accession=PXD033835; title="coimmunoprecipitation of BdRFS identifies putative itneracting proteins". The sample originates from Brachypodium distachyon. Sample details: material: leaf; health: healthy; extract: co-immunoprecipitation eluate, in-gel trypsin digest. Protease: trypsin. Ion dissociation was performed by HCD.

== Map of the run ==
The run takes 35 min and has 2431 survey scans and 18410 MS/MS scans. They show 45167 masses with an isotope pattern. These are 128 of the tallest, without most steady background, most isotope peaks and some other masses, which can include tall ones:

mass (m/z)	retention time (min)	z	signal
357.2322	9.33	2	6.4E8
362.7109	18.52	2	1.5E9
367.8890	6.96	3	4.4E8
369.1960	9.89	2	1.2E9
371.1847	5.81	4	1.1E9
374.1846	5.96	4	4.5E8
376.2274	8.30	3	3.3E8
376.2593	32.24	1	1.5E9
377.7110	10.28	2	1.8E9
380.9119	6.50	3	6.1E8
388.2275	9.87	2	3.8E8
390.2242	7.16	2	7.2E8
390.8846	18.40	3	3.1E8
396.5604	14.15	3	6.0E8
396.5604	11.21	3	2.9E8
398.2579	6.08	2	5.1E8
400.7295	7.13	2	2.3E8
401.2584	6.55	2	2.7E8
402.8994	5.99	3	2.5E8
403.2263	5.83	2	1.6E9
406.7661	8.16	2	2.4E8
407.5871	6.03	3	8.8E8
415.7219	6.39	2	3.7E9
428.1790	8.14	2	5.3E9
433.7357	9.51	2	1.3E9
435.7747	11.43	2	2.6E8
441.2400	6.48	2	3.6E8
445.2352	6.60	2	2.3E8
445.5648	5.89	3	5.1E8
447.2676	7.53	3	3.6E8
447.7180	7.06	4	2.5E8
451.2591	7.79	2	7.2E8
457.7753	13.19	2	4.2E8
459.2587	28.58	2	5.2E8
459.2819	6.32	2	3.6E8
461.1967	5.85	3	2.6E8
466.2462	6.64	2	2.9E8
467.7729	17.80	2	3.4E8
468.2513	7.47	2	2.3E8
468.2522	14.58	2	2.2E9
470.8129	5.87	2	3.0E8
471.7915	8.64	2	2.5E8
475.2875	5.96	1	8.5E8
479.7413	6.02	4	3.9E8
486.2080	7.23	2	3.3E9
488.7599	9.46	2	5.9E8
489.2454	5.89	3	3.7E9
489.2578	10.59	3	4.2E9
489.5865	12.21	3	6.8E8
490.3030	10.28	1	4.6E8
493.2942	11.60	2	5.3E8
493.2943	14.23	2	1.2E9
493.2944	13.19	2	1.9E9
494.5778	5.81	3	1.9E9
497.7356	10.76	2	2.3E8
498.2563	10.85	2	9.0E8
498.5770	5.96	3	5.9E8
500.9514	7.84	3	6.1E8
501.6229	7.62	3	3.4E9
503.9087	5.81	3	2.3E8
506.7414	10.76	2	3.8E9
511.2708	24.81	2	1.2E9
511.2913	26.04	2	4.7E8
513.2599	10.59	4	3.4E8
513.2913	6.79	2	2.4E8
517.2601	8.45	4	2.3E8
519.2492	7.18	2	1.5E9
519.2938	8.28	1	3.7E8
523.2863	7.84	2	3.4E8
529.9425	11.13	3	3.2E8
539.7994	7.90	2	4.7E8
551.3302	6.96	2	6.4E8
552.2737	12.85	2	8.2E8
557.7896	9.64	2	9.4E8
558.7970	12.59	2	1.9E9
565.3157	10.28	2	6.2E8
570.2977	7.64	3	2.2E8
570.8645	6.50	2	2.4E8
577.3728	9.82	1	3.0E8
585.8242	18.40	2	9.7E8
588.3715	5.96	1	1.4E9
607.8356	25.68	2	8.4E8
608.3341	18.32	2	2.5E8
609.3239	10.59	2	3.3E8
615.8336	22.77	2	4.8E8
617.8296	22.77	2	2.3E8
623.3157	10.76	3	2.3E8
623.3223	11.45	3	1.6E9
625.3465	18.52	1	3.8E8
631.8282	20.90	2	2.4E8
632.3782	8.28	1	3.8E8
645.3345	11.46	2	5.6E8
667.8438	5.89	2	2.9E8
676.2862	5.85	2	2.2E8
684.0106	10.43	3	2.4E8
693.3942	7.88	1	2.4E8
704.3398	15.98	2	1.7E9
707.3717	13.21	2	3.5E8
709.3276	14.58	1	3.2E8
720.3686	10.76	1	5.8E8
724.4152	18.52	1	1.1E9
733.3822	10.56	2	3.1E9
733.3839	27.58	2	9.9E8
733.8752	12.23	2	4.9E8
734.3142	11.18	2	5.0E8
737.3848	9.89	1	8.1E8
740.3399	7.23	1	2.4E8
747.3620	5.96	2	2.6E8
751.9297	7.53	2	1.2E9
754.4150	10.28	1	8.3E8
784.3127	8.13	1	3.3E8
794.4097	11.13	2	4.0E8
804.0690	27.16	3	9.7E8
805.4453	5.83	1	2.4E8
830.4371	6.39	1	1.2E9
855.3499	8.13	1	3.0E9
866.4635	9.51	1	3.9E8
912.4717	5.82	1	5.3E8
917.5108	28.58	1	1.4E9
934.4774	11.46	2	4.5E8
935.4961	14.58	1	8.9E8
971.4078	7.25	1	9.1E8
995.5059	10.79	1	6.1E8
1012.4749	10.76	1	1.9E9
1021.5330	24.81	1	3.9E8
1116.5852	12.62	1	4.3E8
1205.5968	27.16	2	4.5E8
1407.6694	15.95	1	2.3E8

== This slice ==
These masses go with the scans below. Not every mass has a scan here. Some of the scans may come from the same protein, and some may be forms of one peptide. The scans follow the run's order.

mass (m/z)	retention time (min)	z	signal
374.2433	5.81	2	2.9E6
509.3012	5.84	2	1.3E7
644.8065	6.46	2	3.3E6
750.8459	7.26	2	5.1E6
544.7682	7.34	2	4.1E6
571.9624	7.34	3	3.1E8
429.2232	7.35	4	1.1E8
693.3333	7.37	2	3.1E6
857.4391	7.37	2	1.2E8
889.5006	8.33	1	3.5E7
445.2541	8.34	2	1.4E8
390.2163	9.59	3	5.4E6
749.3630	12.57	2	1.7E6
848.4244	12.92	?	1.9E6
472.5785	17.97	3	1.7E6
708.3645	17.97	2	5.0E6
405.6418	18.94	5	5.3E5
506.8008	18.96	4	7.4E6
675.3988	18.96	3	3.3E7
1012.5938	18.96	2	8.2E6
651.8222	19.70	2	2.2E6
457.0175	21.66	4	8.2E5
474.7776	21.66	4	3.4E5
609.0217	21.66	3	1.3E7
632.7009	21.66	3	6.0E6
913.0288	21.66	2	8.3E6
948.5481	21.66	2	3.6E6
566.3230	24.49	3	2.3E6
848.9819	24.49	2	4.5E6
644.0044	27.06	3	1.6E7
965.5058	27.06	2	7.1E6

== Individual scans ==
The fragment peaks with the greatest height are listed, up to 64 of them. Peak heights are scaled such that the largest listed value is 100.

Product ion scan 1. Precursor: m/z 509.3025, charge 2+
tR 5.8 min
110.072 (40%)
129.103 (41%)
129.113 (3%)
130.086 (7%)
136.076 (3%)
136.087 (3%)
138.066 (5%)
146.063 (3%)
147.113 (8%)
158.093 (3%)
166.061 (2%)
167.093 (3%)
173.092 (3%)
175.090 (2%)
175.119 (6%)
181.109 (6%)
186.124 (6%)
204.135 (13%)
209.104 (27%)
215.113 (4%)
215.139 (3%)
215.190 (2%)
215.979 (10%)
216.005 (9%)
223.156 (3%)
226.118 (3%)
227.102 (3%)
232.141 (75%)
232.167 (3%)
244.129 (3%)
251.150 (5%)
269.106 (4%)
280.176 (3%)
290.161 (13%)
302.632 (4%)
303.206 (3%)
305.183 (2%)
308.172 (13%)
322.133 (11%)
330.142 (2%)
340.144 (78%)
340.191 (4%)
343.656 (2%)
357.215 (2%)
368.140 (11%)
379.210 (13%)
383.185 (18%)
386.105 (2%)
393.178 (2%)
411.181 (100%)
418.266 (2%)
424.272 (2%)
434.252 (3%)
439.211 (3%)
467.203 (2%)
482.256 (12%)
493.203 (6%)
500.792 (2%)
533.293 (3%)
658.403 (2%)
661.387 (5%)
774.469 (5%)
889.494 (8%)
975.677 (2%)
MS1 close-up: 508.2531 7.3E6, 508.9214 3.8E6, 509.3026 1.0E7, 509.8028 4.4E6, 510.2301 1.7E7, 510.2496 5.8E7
Marked peaks: 129.103: y1-H2O; 204.135: y2; 147.113: y1; 889.494: y8; 130.086: y1-NH3; 186.124: y2-H2O; 774.469: y7; 661.387: y6; 340.191: b3-NH3; 533.293: y5; 227.102: b2-NH3; 244.129: b2; 226.118: b2-H2O; 357.215: b3; 305.183: y3; 418.266: y4; 500.792: prec-NH3++
Proposed sequence: KDLKDLTGK
Posterior probability: 90%
From: Oxygen-evolving enhancer protein 3, chloroplastic (BRADI_1g25430v3, A0A2K2DL07)

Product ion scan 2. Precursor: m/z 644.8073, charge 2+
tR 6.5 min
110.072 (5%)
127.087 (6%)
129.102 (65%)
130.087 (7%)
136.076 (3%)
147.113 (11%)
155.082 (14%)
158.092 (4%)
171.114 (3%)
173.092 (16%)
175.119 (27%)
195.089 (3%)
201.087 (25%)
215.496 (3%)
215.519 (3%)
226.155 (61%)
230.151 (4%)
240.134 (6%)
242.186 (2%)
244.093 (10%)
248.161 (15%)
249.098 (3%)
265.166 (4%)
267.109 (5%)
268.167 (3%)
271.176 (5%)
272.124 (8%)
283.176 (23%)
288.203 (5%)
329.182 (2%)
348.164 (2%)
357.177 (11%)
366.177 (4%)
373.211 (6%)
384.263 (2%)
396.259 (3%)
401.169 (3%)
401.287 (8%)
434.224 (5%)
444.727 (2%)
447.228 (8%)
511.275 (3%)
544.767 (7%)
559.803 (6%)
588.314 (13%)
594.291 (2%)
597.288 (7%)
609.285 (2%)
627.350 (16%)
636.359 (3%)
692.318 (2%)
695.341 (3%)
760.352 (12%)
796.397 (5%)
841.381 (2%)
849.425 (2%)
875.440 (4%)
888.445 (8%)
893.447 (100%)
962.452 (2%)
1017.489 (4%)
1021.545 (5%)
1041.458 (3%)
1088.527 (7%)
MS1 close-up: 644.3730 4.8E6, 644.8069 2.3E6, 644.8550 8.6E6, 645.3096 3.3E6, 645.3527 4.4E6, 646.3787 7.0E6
Marked peaks: 129.102: y1-H2O; 201.087: b2; 173.092: a2; 248.161: y2; 760.352: y6; 147.113: y1; 888.445: y7; 272.124: b3; 1088.527: y9; 544.767: y9++; 597.288: y5; 130.087: y1-NH3; 434.224: y4; 1017.489: y8; 230.151: y2-H2O; 136.076: Imm-Y; 401.169: b4; 1041.458: b9; 609.285: y10++; 444.727: y7++; 329.182: int. AEK
Proposed sequence: AEAEKYYGETK
Posterior probability: 99%
From: Oxygen-evolving enhancer protein 3, chloroplastic (BRADI_1g25430v3, A0A2K2DL07)

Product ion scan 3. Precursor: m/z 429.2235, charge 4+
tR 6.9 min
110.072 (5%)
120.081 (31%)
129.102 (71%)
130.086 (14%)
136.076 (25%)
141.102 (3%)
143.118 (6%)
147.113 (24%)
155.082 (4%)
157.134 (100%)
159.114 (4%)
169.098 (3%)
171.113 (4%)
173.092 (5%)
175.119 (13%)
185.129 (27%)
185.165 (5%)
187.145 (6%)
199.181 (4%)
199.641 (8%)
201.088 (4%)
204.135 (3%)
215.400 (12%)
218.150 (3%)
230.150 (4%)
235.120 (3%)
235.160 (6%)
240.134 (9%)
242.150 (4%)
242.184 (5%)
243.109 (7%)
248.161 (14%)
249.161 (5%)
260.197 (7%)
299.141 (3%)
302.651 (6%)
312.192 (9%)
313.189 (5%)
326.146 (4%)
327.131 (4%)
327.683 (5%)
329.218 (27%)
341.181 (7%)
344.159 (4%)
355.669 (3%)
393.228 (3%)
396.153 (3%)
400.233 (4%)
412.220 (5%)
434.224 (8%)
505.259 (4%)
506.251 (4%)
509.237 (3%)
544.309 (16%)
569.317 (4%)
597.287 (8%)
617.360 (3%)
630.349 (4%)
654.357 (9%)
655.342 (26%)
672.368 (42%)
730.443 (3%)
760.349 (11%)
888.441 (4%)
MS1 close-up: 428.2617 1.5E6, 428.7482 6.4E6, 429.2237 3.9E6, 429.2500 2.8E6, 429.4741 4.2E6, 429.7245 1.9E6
Against scan 2, this peptide measures about 425.26 Da heavier. The peaks in common include scan 2's y1, y2, y4, y5, y6 and y7.
Marked peaks: 129.102: y1-H2O; 329.218: b3; 136.076: Imm-Y; 147.113: y1; 248.161: y2; 130.086: y1-NH3; 760.349: y6; 312.192: b3-NH3; 597.287: y5; 434.224: y4; 313.189: int. KSP; 242.184: b2; 249.161: b5++; 230.150: y2-H2O; 888.441: y7
Proposed sequence: IKSPAEAEKYYGETK
Posterior probability: 99%
From: Oxygen-evolving enhancer protein 3, chloroplastic (BRADI_1g25430v3, A0A2K2DL07)

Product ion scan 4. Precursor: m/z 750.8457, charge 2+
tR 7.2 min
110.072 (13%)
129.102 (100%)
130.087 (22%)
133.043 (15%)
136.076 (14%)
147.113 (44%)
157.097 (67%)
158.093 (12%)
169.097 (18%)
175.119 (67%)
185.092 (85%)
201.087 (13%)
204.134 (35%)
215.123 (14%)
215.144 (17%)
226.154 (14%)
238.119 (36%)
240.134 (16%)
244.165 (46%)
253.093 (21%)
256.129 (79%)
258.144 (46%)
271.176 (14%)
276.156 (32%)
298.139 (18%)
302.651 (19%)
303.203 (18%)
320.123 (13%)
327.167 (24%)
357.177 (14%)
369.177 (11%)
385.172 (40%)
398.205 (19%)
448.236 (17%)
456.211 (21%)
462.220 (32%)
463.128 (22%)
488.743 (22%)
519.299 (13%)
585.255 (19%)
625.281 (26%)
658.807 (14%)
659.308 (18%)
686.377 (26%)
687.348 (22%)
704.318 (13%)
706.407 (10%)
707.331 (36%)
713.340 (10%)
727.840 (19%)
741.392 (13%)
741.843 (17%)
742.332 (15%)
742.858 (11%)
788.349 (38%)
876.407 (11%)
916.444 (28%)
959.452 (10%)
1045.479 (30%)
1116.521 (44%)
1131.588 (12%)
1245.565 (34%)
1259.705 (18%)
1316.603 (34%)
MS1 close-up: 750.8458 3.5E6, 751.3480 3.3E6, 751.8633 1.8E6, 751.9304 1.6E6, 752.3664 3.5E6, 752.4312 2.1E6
Marked peaks: 129.102: y1-H2O; 185.092: b2; 256.129: b3; 157.097: a2; 258.144: y2-H2O; 147.113: y1; 1116.521: y9; 385.172: b4; 788.349: y6; 707.331: y12++; 238.119: b3-H2O; 1245.565: y10; 1316.603: y11; 462.220: y4; 276.156: y2; 1045.479: y8; 916.444: y7; 625.281: y5; 130.087: y1-NH3; 456.211: b5; 585.255: b6; 298.139: int. PAE; 659.308: y11++ iso1; 169.097: int. PA; 741.843: prec-H2O++; 742.332: prec-NH3++; 658.807: y11++; 357.177: b7++; 136.076: Imm-Y; 201.087: int. AE; 369.177: int. PAEA; 876.407: b8; 713.340: b7
Proposed sequence: SPAEAEKYYGET[+27.9949]K
Posterior probability: 90%
From: Oxygen-evolving enhancer protein 3, chloroplastic (BRADI_1g25430v3, A0A2K2DL07)

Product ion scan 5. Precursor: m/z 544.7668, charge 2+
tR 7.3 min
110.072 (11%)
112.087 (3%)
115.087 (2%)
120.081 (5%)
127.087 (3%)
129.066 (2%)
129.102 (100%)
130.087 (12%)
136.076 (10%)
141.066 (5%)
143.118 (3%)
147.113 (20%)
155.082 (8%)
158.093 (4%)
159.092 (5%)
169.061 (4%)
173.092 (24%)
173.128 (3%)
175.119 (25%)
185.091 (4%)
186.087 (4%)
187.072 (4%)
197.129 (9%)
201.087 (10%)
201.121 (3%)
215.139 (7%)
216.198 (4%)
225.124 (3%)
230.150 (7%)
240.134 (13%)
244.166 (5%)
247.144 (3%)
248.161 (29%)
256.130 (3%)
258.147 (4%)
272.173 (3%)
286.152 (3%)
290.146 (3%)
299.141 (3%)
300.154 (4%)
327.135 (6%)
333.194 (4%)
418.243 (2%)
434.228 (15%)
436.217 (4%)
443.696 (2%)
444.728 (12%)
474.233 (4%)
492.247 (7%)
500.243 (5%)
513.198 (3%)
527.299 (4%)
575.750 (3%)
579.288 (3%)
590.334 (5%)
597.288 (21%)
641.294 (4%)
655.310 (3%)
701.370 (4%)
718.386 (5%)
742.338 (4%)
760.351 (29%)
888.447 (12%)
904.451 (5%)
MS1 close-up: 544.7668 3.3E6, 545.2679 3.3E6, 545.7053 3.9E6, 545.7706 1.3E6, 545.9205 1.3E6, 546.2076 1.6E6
Relative to scan 2, this peptide measures about 200.08 Da lighter. Shared peaks include scan 2's b2, y1, y2, y4, y5, y6, y7 and y7++.
Marked peaks: 129.102: y1-H2O; 248.161: y2; 760.351: y6; 173.092: a2; 597.288: y5; 147.113: y1; 434.228: y4; 240.134: int. EK-H2O; 888.447: y7; 130.087: y1-NH3; 444.728: y7++; 136.076: Imm-Y; 201.087: b2; 492.247: b4; 230.150: y2-H2O; 327.135: int. YY; 500.243: y8-H2O++; 436.217: y7-NH3++; 742.338: y6-H2O; 258.147: int. EK; 474.233: b4-H2O; 169.061: int. GE-H2O; 187.072: int. GE; 655.310: b5; 299.141: int. YY-CO; 513.198: int. YYGE; 290.146: y5-H2O++
Proposed sequence: AEKYYGETK
Posterior probability: 99%
From: Oxygen-evolving enhancer protein 3, chloroplastic (BRADI_1g25430v3, A0A2K2DL07)

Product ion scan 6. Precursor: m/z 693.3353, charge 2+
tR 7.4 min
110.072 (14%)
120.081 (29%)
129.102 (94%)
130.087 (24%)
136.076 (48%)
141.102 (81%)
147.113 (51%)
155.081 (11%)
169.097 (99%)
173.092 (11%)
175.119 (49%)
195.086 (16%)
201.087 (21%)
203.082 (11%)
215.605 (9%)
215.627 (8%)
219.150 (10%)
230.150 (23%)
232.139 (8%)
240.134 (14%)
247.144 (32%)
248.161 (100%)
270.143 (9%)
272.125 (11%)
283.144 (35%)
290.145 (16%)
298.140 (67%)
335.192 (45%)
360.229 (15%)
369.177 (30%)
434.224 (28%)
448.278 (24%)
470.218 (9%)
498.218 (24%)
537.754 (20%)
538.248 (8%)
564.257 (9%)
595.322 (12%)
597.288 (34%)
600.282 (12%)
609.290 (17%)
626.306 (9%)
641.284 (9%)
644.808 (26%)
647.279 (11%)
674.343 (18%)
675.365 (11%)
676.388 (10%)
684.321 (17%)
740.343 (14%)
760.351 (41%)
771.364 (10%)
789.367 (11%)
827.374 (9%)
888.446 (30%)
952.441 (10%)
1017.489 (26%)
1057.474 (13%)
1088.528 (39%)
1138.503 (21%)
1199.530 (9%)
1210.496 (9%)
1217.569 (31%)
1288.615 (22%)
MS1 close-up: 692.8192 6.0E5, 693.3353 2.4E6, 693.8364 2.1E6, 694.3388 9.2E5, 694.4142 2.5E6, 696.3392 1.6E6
Compared with scan 2, this peptide measures about 97.06 Da heavier. Recurring here: scan 2's y2, y4, y5, y6, y7, y8, y9 and y10++. Moved by the same mass: that scan's b2 to 298.140 (b3 here), b3 to 369.177 (b4 here), b4 to 498.218 (b5 here), b9 to 1138.503 (b10 here).
Marked peaks: 248.161: y2; 169.097: b2; 129.102: y1-H2O; 141.102: a2; 298.140: b3; 147.113: y1; 136.076: Imm-Y; 760.351: y6; 1088.528: y9; 597.288: y5; 1217.569: y10; 888.446: y7; 369.177: b4; 434.224: y4; 1017.489: y8; 644.808: y11++; 130.087: y1-NH3; 498.218: b5; 230.150: y2-H2O; 1288.615: y11; 201.087: int. AE; 1138.503: b10; 684.321: prec-H2O++; 609.290: y10++; 600.282: y10-H2O++; 173.092: int. AE-CO; 272.125: int. AEA; 952.441: b8; 771.364: b7-H2O; 270.143: a3
Proposed sequence: PAEAEKYYGETK
Posterior probability: 99%
From: Oxygen-evolving enhancer protein 3, chloroplastic (BRADI_1g25430v3, A0A2K2DL07)

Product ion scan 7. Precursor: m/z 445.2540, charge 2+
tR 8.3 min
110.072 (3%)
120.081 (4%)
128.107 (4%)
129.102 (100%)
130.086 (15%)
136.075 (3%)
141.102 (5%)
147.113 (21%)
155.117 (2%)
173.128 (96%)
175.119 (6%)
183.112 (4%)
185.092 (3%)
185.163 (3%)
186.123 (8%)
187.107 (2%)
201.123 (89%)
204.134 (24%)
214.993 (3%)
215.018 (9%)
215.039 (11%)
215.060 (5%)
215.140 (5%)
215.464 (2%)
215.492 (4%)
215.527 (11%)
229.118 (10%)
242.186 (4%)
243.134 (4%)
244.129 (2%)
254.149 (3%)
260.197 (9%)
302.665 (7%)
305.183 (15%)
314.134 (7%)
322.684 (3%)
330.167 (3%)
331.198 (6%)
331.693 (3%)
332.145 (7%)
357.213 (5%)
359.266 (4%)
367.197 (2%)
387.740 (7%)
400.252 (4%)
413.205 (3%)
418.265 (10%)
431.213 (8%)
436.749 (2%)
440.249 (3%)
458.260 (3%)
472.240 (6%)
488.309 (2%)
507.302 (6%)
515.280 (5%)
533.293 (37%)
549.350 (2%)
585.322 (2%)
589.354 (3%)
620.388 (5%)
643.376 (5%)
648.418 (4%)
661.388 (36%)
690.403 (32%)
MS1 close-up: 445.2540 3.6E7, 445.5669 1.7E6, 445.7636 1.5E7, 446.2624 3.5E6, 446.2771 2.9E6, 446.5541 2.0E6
Relative to scan 1, the neutral mass is about 128.10 Da lighter. The peaks in common include scan 1's y1, y2, y3, y4, y5 and y6. Shifted by that mass: that scan's b3 to 229.118 (b2 here).
Marked peaks: 129.102: y1-H2O; 201.123: a2; 533.293: y5; 661.388: y6; 204.134: y2; 147.113: y1; 130.086: y1-NH3; 305.183: y3; 229.118: b2; 418.265: y4; 186.123: y2-H2O; 387.740: y7++; 472.240: b4; 331.198: y6++; 357.213: b3; 215.140: int. LT; 643.376: y6-H2O; 515.280: y5-H2O; 242.186: int. LK; 400.252: y4-H2O; 322.684: y6-NH3++; 458.260: int. KDLT; 330.167: int. DLT; 187.107: y2-NH3; 244.129: int. KD; 585.322: b5
Proposed sequence: DLKDLTGK
Posterior probability: 99%
From: Oxygen-evolving enhancer protein 3, chloroplastic (BRADI_1g25430v3, A0A2K2DL07)
Probable co-eluting peptide: TVTTEVLK (2+), giving 260.197: y2; 359.266: y3; 488.309: y4; 589.354: y5; 690.403: y6

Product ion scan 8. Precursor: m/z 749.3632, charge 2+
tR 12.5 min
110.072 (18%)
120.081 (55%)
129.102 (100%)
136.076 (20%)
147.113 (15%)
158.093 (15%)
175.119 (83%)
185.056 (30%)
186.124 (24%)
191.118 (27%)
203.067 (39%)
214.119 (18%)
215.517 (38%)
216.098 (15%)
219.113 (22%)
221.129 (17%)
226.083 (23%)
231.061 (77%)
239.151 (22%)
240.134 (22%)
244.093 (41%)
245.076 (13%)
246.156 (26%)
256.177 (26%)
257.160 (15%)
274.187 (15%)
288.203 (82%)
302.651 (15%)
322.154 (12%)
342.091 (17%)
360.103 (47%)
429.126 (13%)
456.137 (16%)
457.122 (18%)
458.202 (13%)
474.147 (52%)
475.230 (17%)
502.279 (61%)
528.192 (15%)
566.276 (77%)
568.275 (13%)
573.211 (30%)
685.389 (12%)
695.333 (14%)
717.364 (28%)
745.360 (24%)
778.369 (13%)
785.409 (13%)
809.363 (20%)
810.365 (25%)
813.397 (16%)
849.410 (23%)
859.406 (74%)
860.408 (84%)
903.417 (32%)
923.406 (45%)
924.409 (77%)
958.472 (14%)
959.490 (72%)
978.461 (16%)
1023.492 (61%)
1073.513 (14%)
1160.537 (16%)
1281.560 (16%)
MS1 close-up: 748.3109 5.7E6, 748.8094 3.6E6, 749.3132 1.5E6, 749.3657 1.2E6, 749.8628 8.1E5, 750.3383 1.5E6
Marked peaks: 175.119: y1; 288.203: y2; 959.490: y8-CH4SO; 1023.492: y8; 717.364: prec-CH4SO++; 745.360: y6-H2O; 240.134: b2-NH3; 239.151: b2-H2O; 136.076: Imm-Y; 475.230: b3; 257.160: b2; 158.093: y1-NH3; 458.202: b3-NH3
Proposed sequence: KQW[+31.9898]PYVM[+15.9949]NDLR
Posterior probability: 40%
From: Oxygen-evolving enhancer protein 3, chloroplastic (BRADI_1g25430v3, A0A2K2DL07), if the peptide is right

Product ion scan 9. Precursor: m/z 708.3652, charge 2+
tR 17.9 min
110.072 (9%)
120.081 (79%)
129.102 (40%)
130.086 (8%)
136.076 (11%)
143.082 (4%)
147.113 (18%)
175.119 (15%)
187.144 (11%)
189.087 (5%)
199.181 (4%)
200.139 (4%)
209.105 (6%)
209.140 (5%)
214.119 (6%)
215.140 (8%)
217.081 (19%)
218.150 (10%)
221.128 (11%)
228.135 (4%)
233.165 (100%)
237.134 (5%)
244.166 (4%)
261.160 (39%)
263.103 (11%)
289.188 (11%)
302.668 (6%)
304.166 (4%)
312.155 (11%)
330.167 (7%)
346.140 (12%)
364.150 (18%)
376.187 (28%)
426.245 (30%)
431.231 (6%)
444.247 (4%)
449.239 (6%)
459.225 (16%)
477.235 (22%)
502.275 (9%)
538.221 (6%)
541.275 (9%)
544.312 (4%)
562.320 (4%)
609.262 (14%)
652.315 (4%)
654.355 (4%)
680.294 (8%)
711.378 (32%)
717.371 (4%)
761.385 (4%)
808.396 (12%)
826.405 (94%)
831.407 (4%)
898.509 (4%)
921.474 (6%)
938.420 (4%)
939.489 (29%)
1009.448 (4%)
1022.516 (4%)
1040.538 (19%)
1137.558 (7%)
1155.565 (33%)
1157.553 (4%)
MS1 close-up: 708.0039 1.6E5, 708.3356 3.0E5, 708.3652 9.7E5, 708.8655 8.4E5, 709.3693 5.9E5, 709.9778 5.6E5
Marked peaks: 233.165: a2; 826.405: y8; 120.081: Imm-F; 129.102: y1-H2O; 261.160: b2; 1155.565: y11; 711.378: y7; 426.245: y4; 939.489: y9; 376.187: b3; 477.235: b4; 1040.538: y10; 217.081: int. DT; 364.150: int. FDT; 147.113: y1; 459.225: b4-H2O; 346.140: int. FDT-H2O; 808.396: y8-H2O; 187.144: int. TL-CO; 289.188: y3; 263.103: int. FD; 312.155: int. DTL-H2O; 218.150: y2; 541.275: y5; 110.072: Imm-H; 130.086: y1-NH3; 215.140: int. TL; 1137.558: y11-H2O; 330.167: int. DTL; 449.239: a4; 209.105: int. HA; 921.474: y9-H2O; 189.087: int. DT-CO; 143.082: int. AA; 200.139: y2-H2O; 654.355: y6
Proposed sequence: LFDTLDGLDHAAK
Posterior probability: 99%
From: Oxygen-evolving enhancer protein 3, chloroplastic (BRADI_1g25430v3, A0A2K2DL07)

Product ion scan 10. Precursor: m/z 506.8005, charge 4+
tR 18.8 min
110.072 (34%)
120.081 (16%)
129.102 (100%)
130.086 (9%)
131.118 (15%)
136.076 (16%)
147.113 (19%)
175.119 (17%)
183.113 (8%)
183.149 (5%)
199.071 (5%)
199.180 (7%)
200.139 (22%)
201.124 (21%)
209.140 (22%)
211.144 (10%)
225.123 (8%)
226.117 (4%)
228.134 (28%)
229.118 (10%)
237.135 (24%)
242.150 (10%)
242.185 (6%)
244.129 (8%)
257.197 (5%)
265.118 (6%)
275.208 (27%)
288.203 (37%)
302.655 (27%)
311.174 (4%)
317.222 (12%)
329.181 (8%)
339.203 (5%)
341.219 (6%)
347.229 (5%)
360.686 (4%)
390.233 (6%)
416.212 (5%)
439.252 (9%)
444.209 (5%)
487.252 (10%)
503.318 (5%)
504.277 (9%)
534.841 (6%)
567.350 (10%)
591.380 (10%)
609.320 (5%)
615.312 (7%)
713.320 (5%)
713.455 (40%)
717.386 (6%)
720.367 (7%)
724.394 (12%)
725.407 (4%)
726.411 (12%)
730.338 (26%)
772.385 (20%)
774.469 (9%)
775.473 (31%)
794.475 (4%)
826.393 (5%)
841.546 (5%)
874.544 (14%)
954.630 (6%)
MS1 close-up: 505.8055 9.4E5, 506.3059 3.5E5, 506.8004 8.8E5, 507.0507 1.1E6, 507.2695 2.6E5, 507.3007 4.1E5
Marked peaks: 129.102: y1-H2O; 713.455: y6; 275.208: y2; 730.338: b7; 200.139: b2; 147.113: y1; 567.350: int. PLIDK; 591.380: y10++; 487.252: b5; 130.086: y1-NH3; 439.252: int. PLID; 244.129: b5++; 329.181: b3; 183.113: b2-NH3; 615.312: b6; 954.630: y8; 390.233: y3; 341.219: int. ILN; 534.841: y9++; 841.546: y7; 503.318: y4; 257.197: y2-H2O; 416.212: b4; 826.393: b8-NH3; 311.174: b3-H2O
Proposed sequence: AKESAQDILNLKPLIDKK
Posterior probability: 99%
From: Oxygen-evolving enhancer protein 3, chloroplastic (BRADI_1g25430v3, A0A2K2DL07)

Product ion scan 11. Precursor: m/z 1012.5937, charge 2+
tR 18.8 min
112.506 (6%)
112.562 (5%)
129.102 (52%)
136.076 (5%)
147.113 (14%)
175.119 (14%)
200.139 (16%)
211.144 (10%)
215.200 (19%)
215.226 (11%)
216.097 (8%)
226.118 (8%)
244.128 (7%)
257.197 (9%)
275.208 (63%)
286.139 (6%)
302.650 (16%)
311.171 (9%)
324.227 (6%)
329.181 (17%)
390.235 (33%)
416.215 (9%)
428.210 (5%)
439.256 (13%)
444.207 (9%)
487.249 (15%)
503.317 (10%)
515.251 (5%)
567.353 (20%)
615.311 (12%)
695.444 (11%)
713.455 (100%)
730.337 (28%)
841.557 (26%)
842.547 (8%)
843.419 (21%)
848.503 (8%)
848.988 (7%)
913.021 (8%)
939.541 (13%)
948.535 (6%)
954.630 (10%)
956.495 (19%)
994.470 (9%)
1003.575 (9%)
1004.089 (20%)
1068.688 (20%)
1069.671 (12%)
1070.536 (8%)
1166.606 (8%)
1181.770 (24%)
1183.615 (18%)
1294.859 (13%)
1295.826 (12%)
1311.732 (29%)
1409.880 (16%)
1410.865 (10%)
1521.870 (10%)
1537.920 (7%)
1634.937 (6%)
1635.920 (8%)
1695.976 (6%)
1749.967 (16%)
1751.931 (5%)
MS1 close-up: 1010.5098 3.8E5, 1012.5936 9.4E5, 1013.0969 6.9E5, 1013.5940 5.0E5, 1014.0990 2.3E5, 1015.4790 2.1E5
The same neutral mass as scan 10, at another charge and at about the same time. The peaks in common include that scan's b7, y1, y2, y3, y4, y6, y7 and y8.
Marked peaks: 713.455: y6; 275.208: y2; 129.102: y1-H2O; 390.235: y3; 1311.732: b12; 730.337: b7; 841.557: y7; 1181.770: y10; 843.419: b8; 567.353: int. PLIDK; 1068.688: y9; 1004.089: prec-NH3++; 956.495: b9; 1183.615: b11; 329.181: b3; 1409.880: y12; 1749.967: b16; 200.139: b2; 487.249: b5; 147.113: y1; 1294.859: y11; 439.256: int. PLID; 939.541: b17++; 615.311: b6; 695.444: y6-H2O; 503.317: y4; 211.144: int. PL; 954.630: y8; 1521.870: b14; 1003.575: prec-H2O++; 257.197: y2-H2O; 311.171: b3-H2O; 416.215: b4; 1070.536: b10; 1166.606: b11-NH3; 913.021: y16++; 848.503: y15++; 1537.920: y13; 244.128: int. DK; 1695.976: y15; 1634.937: b15; 324.227: int. PLI; 428.210: int. AQDI
Proposed sequence: AKESAQDILNLKPLIDKK
Posterior probability: 99%
From: Oxygen-evolving enhancer protein 3, chloroplastic (BRADI_1g25430v3, A0A2K2DL07)

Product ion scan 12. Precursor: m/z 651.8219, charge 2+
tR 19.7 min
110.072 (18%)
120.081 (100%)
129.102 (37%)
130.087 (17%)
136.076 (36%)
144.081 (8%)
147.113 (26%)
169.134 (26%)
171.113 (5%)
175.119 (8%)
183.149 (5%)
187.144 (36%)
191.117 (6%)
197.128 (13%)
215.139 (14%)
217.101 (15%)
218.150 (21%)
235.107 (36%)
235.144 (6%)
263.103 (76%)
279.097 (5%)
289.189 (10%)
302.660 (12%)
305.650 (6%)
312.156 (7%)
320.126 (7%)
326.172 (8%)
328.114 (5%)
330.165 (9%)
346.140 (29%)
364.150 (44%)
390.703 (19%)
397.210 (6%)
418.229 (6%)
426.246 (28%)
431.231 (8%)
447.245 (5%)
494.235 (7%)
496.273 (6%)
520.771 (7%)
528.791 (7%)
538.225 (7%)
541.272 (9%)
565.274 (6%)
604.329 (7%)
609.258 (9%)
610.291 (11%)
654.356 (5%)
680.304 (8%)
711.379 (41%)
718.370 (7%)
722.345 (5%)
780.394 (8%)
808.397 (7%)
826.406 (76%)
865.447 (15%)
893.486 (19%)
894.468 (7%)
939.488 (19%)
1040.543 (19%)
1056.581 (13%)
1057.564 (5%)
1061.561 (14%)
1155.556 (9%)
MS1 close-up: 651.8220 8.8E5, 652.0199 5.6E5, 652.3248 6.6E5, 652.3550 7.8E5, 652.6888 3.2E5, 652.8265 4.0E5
Relative to scan 9, this peptide measures about 113.09 Da lighter. The peaks in common include that scan's y4, y5, y6, y7, y8, y9, y10 and y11. Moved by the same mass: scan 9's b3 to 263.103 (b2 here), b4 to 364.150 (b3 here).
Marked peaks: 120.081: Imm-F; 826.406: y8; 263.103: b2; 364.150: b3; 711.379: y7; 129.102: y1-H2O; 187.144: int. TL-CO; 235.107: a2; 346.140: b3-H2O; 426.246: y4; 147.113: y1; 218.150: y2; 939.488: y9; 1040.543: y10; 110.072: Imm-H; 130.087: y1-NH3; 215.139: int. TL; 197.128: int. TL-H2O; 289.189: y3; 330.165: int. DTL; 541.272: y5; 1155.556: y11; 520.771: y10++; 312.156: int. DTL-H2O; 808.397: y8-H2O; 654.356: y6; 171.113: int. GL
Proposed sequence: FDTLDGLDHAAK
Posterior probability: 99%
From: Oxygen-evolving enhancer protein 3, chloroplastic (BRADI_1g25430v3, A0A2K2DL07)

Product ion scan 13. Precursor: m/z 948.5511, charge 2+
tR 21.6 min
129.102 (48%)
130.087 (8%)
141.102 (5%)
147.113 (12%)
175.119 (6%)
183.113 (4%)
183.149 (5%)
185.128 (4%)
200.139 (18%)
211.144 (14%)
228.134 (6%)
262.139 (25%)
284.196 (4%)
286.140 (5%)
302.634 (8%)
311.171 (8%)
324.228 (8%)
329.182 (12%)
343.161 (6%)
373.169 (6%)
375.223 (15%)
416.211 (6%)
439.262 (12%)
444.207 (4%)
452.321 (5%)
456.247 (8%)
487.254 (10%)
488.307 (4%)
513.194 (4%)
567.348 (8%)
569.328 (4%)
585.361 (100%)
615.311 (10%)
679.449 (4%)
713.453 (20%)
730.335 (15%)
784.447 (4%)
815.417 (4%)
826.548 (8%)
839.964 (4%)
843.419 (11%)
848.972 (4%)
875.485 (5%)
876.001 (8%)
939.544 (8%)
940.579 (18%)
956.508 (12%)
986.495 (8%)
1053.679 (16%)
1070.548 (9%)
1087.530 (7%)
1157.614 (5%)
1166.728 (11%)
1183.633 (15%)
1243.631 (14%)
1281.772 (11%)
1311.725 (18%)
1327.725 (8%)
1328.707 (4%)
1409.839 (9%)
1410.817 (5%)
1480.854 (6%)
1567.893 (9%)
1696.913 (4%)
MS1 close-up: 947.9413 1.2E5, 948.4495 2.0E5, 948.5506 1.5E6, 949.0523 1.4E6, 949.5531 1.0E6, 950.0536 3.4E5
Relative to scan 11, the neutral mass is about 128.09 Da lighter. Recurring here: scan 11's b6, b7, b8, b9, b10, b11, b12 and y1. Shifted by that mass, divided by the ion's charge: that scan's b17++ to 875.485 (b16++ here), y4 to 375.223 (y3 here), y6 to 585.361 (y5 here), y8 to 826.548 (y7 here), y10 to 1053.679 (y9 here).
Marked peaks: 585.361: y5; 129.102: y1-H2O; 262.139: y2; 713.453: y6; 200.139: b2; 1311.725: b12; 940.579: y8; 1053.679: y9; 730.335: b7; 1183.633: b11; 375.223: y3; 211.144: int. PL; 329.182: b3; 147.113: y1; 956.508: b9; 843.419: b8; 1281.772: y11; 487.254: b5; 615.311: b6; 1070.548: b10; 1409.839: y12; 1567.893: y14; 567.348: y5-H2O; 939.544: prec-H2O++; 456.247: int. DILN; 130.087: y1-NH3; 324.228: int. PLI; 826.548: y7; 311.171: b3-H2O; 416.211: b4; 1480.854: y13; 228.134: int. LN; 452.321: int. LKPL; 875.485: b16++; 183.149: int. PL-CO; 784.447: y14++; 839.964: y15-H2O++; 488.307: y4; 848.972: y15++; 183.113: b2-NH3
Proposed sequence: AKESAQDILNLKPLIDK
Posterior probability: 99%
From: Oxygen-evolving enhancer protein 3, chloroplastic (BRADI_1g25430v3, A0A2K2DL07)
Probable co-eluting peptide: AIVAANIGVTPSNDGEVIR (2+), giving 175.119: y1; 185.128: b2; 284.196: b3; 986.495: y9; 1087.530: y10; 1243.631: y12

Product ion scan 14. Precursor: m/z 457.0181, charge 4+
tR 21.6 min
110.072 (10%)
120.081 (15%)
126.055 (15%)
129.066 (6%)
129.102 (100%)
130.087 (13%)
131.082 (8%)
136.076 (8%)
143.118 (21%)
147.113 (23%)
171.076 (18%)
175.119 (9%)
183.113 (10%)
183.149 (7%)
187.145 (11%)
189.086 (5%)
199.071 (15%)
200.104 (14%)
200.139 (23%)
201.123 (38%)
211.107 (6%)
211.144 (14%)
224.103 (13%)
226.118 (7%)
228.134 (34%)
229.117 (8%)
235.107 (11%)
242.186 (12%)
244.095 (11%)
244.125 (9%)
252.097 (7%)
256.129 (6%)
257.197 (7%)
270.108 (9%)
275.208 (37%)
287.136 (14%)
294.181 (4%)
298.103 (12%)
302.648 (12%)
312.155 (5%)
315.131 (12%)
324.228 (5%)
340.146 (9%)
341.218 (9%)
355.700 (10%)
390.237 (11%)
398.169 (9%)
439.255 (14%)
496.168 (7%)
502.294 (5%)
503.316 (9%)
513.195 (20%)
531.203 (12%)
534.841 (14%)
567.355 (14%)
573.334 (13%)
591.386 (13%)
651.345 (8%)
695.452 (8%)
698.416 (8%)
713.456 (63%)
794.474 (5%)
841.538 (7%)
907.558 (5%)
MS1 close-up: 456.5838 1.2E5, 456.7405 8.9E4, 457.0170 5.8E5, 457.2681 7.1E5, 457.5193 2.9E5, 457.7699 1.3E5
Relative to scan 11, the neutral mass is about 199.13 Da lighter. Shared peaks include scan 11's y1, y2, y3, y4, y6 and y7. Moved by the same mass: that scan's b7 to 531.203 (b5 here).
Marked peaks: 129.102: y1-H2O; 713.456: y6; 275.208: y2; 147.113: y1; 513.195: b5-H2O; 199.071: b2-H2O; 287.136: int. SAQ; 534.841: y9++; 439.255: int. PLID; 591.386: y10++; 130.087: y1-NH3; 531.203: b5; 315.131: int. AQD; 390.237: y3; 398.169: b4-H2O; 270.108: b3-H2O; 341.218: int. ILN; 503.316: y4; 695.452: y6-H2O; 841.538: y7; 257.197: y2-H2O; 189.086: a2; 324.228: int. PLI
Proposed sequence: ESAQDILNLKPLIDKK
Posterior probability: 99%
From: Oxygen-evolving enhancer protein 3, chloroplastic (BRADI_1g25430v3, A0A2K2DL07)

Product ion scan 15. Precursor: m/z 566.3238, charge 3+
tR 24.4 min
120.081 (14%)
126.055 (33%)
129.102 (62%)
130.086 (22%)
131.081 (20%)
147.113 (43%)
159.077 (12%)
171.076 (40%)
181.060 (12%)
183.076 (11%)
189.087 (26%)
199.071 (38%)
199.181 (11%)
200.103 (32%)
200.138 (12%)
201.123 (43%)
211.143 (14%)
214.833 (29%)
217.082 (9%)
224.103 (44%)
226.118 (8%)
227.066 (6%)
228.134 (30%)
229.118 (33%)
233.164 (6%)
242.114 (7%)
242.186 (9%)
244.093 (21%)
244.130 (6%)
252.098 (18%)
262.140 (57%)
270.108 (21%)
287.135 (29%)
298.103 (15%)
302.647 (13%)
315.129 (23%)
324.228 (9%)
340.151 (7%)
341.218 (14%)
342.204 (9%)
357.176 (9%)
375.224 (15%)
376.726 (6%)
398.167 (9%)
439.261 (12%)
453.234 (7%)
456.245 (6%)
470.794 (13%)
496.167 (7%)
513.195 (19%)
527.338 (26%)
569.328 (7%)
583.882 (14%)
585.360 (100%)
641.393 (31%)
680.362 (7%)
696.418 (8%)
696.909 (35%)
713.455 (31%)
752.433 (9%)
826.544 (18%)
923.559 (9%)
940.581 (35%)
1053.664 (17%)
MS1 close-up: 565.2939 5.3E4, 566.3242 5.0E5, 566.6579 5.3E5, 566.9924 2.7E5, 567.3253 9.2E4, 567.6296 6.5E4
Relative to scan 14, this peptide measures about 128.09 Da lighter. The peaks in common include that scan's y1. Shifted by that mass, divided by the ion's charge: scan 14's y3 to 262.140 (y2 here), y4 to 375.224 (y3 here), y6 to 585.360 (y5 here), y7 to 713.455 (y6 here), y9++ to 470.794 (y8++ here).
Marked peaks: 585.360: y5; 129.102: y1-H2O; 262.140: y2; 147.113: y1; 201.123: int. DI-CO; 199.071: b2-H2O; 940.581: y8; 696.909: y12-NH3++; 229.118: int. DI; 200.103: int. AQ; 641.393: y11++; 713.455: y6; 228.134: int. LN; 287.135: int. SAQ; 527.338: y9++; 189.087: a2; 315.129: int. AQD; 130.086: y1-NH3; 244.093: int. QD; 270.108: b3-H2O; 131.081: int. SA-CO; 513.195: b5-H2O; 826.544: y7; 1053.664: y9; 375.224: y3; 211.143: int. PL; 341.218: int. ILN; 583.882: y10++; 470.794: y8++; 200.138: int. LN-CO; 159.077: int. SA; 217.082: b2; 357.176: int. QDI; 923.559: y8-NH3; 342.204: int. DIL; 324.228: int. PLI; 398.167: b4-H2O; 242.186: int. LK; 244.130: y2-H2O; 456.245: int. DILN
Proposed sequence: ESAQDILNLKPLIDK
Posterior probability: 99%
From: Oxygen-evolving enhancer protein 3, chloroplastic (BRADI_1g25430v3, A0A2K2DL07)

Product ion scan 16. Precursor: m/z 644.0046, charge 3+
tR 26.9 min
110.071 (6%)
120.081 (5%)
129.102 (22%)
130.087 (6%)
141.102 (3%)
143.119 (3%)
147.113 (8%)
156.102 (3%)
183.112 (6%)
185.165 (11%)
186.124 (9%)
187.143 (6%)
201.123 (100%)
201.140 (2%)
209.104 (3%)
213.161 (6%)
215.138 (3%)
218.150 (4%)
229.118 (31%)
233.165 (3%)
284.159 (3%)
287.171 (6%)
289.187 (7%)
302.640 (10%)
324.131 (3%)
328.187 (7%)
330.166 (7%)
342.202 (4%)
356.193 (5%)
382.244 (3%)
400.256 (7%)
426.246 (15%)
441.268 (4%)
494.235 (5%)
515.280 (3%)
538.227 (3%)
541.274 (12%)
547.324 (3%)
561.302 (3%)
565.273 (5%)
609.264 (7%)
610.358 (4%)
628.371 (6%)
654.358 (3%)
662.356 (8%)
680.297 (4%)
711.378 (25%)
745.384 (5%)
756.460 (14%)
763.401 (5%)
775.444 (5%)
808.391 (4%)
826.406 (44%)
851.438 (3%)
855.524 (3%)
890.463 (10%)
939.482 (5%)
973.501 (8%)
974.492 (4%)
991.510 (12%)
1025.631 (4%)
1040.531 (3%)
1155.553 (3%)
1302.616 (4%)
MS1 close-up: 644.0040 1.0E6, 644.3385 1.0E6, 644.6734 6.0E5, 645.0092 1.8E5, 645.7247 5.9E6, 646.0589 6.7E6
Relative to scan 9, the neutral mass is about 514.28 Da heavier. Recurring here: that scan's y4, y5, y6, y7, y8, y9, y10 and y11. Moved by the same mass: that scan's b3 to 890.463 (b8 here), b4 to 991.510 (b9 here).
Marked peaks: 201.123: a2; 826.406: y8; 229.118: b2; 711.378: y7; 129.102: y1-H2O; 426.246: y4; 991.510: b9; 541.274: y5; 890.463: b8; 186.124: int. GK; 973.501: b9-H2O; 147.113: y1; 400.256: int. LTGK; 289.187: y3; 330.166: b3; 287.171: int. TGK; 110.071: Imm-H; 187.143: int. LT-CO; 628.371: b6; 130.087: y1-NH3; 120.081: Imm-F; 939.482: y9; 356.193: y7++; 763.401: y14-H2O++; 218.150: y2; 974.492: b9-NH3; 610.358: b6-H2O; 808.391: y8-H2O; 515.280: b5; 1155.553: y11; 654.358: y6; 1040.531: y10; 209.104: int. HA; 324.131: int. DHA; 215.138: int. LT; 851.438: y16++
Proposed sequence: DLTGKLFDTLDGLDHAAK
Posterior probability: 99%
From: Oxygen-evolving enhancer protein 3, chloroplastic (BRADI_1g25430v3, A0A2K2DL07)

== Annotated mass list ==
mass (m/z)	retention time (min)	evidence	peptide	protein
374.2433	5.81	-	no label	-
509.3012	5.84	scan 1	KDLKDLTGK	Oxygen-evolving enhancer protein 3, chloroplastic (A0A2K2DL07)
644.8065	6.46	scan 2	AEAEKYYGETK	Oxygen-evolving enhancer protein 3, chloroplastic (A0A2K2DL07)
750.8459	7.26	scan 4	SPAEAEKYYGET[+27.9949]K	Oxygen-evolving enhancer protein 3, chloroplastic (A0A2K2DL07)
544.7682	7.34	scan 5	AEKYYGETK	Oxygen-evolving enhancer protein 3, chloroplastic (A0A2K2DL07)
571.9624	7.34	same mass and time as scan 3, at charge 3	IKSPAEAEKYYGETK	Oxygen-evolving enhancer protein 3, chloroplastic (A0A2K2DL07)
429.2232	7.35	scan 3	IKSPAEAEKYYGETK	Oxygen-evolving enhancer protein 3, chloroplastic (A0A2K2DL07)
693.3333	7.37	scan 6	PAEAEKYYGETK	Oxygen-evolving enhancer protein 3, chloroplastic (A0A2K2DL07)
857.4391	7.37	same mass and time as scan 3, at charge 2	IKSPAEAEKYYGETK	Oxygen-evolving enhancer protein 3, chloroplastic (A0A2K2DL07)
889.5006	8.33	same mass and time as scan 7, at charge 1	DLKDLTGK	Oxygen-evolving enhancer protein 3, chloroplastic (A0A2K2DL07)
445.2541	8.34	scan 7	DLKDLTGK	Oxygen-evolving enhancer protein 3, chloroplastic (A0A2K2DL07)
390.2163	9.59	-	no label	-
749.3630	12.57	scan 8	KQW[+31.9898]PYVM[+15.9949]NDLR (only a guess)	Oxygen-evolving enhancer protein 3, chloroplastic (A0A2K2DL07), if the peptide is right
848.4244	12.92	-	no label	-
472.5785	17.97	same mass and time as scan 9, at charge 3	LFDTLDGLDHAAK	Oxygen-evolving enhancer protein 3, chloroplastic (A0A2K2DL07)
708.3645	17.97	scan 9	LFDTLDGLDHAAK	Oxygen-evolving enhancer protein 3, chloroplastic (A0A2K2DL07)
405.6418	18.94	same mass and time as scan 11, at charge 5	AKESAQDILNLKPLIDKK	Oxygen-evolving enhancer protein 3, chloroplastic (A0A2K2DL07)
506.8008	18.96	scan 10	AKESAQDILNLKPLIDKK	Oxygen-evolving enhancer protein 3, chloroplastic (A0A2K2DL07)
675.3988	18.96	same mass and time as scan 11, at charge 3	AKESAQDILNLKPLIDKK	Oxygen-evolving enhancer protein 3, chloroplastic (A0A2K2DL07)
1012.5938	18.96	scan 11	AKESAQDILNLKPLIDKK	Oxygen-evolving enhancer protein 3, chloroplastic (A0A2K2DL07)
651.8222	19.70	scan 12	FDTLDGLDHAAK	Oxygen-evolving enhancer protein 3, chloroplastic (A0A2K2DL07)
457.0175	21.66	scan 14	ESAQDILNLKPLIDKK	Oxygen-evolving enhancer protein 3, chloroplastic (A0A2K2DL07)
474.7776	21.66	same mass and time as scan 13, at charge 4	AKESAQDILNLKPLIDK	Oxygen-evolving enhancer protein 3, chloroplastic (A0A2K2DL07)
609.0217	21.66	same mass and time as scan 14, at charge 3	ESAQDILNLKPLIDKK	Oxygen-evolving enhancer protein 3, chloroplastic (A0A2K2DL07)
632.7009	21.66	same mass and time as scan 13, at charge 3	AKESAQDILNLKPLIDK	Oxygen-evolving enhancer protein 3, chloroplastic (A0A2K2DL07)
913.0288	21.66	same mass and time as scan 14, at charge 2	ESAQDILNLKPLIDKK	Oxygen-evolving enhancer protein 3, chloroplastic (A0A2K2DL07)
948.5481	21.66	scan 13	AKESAQDILNLKPLIDK	Oxygen-evolving enhancer protein 3, chloroplastic (A0A2K2DL07)
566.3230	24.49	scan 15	ESAQDILNLKPLIDK	Oxygen-evolving enhancer protein 3, chloroplastic (A0A2K2DL07)
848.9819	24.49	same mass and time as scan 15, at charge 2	ESAQDILNLKPLIDK	Oxygen-evolving enhancer protein 3, chloroplastic (A0A2K2DL07)
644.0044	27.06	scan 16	DLTGKLFDTLDGLDHAAK	Oxygen-evolving enhancer protein 3, chloroplastic (A0A2K2DL07)
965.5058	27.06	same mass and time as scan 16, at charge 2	DLTGKLFDTLDGLDHAAK	Oxygen-evolving enhancer protein 3, chloroplastic (A0A2K2DL07)

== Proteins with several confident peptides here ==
- Scans 1, 2, 3, 4, 5, 6, 7, 9, 10, 11, 12, 13, 14, 15 and 16: 14 peptides of Oxygen-evolving enhancer protein 3, chloroplastic (BRADI_1g25430v3, A0A2K2DL07). These scans cover residues 172-189 and 223-259 of its 270 residues. Scan 8 may belong here too.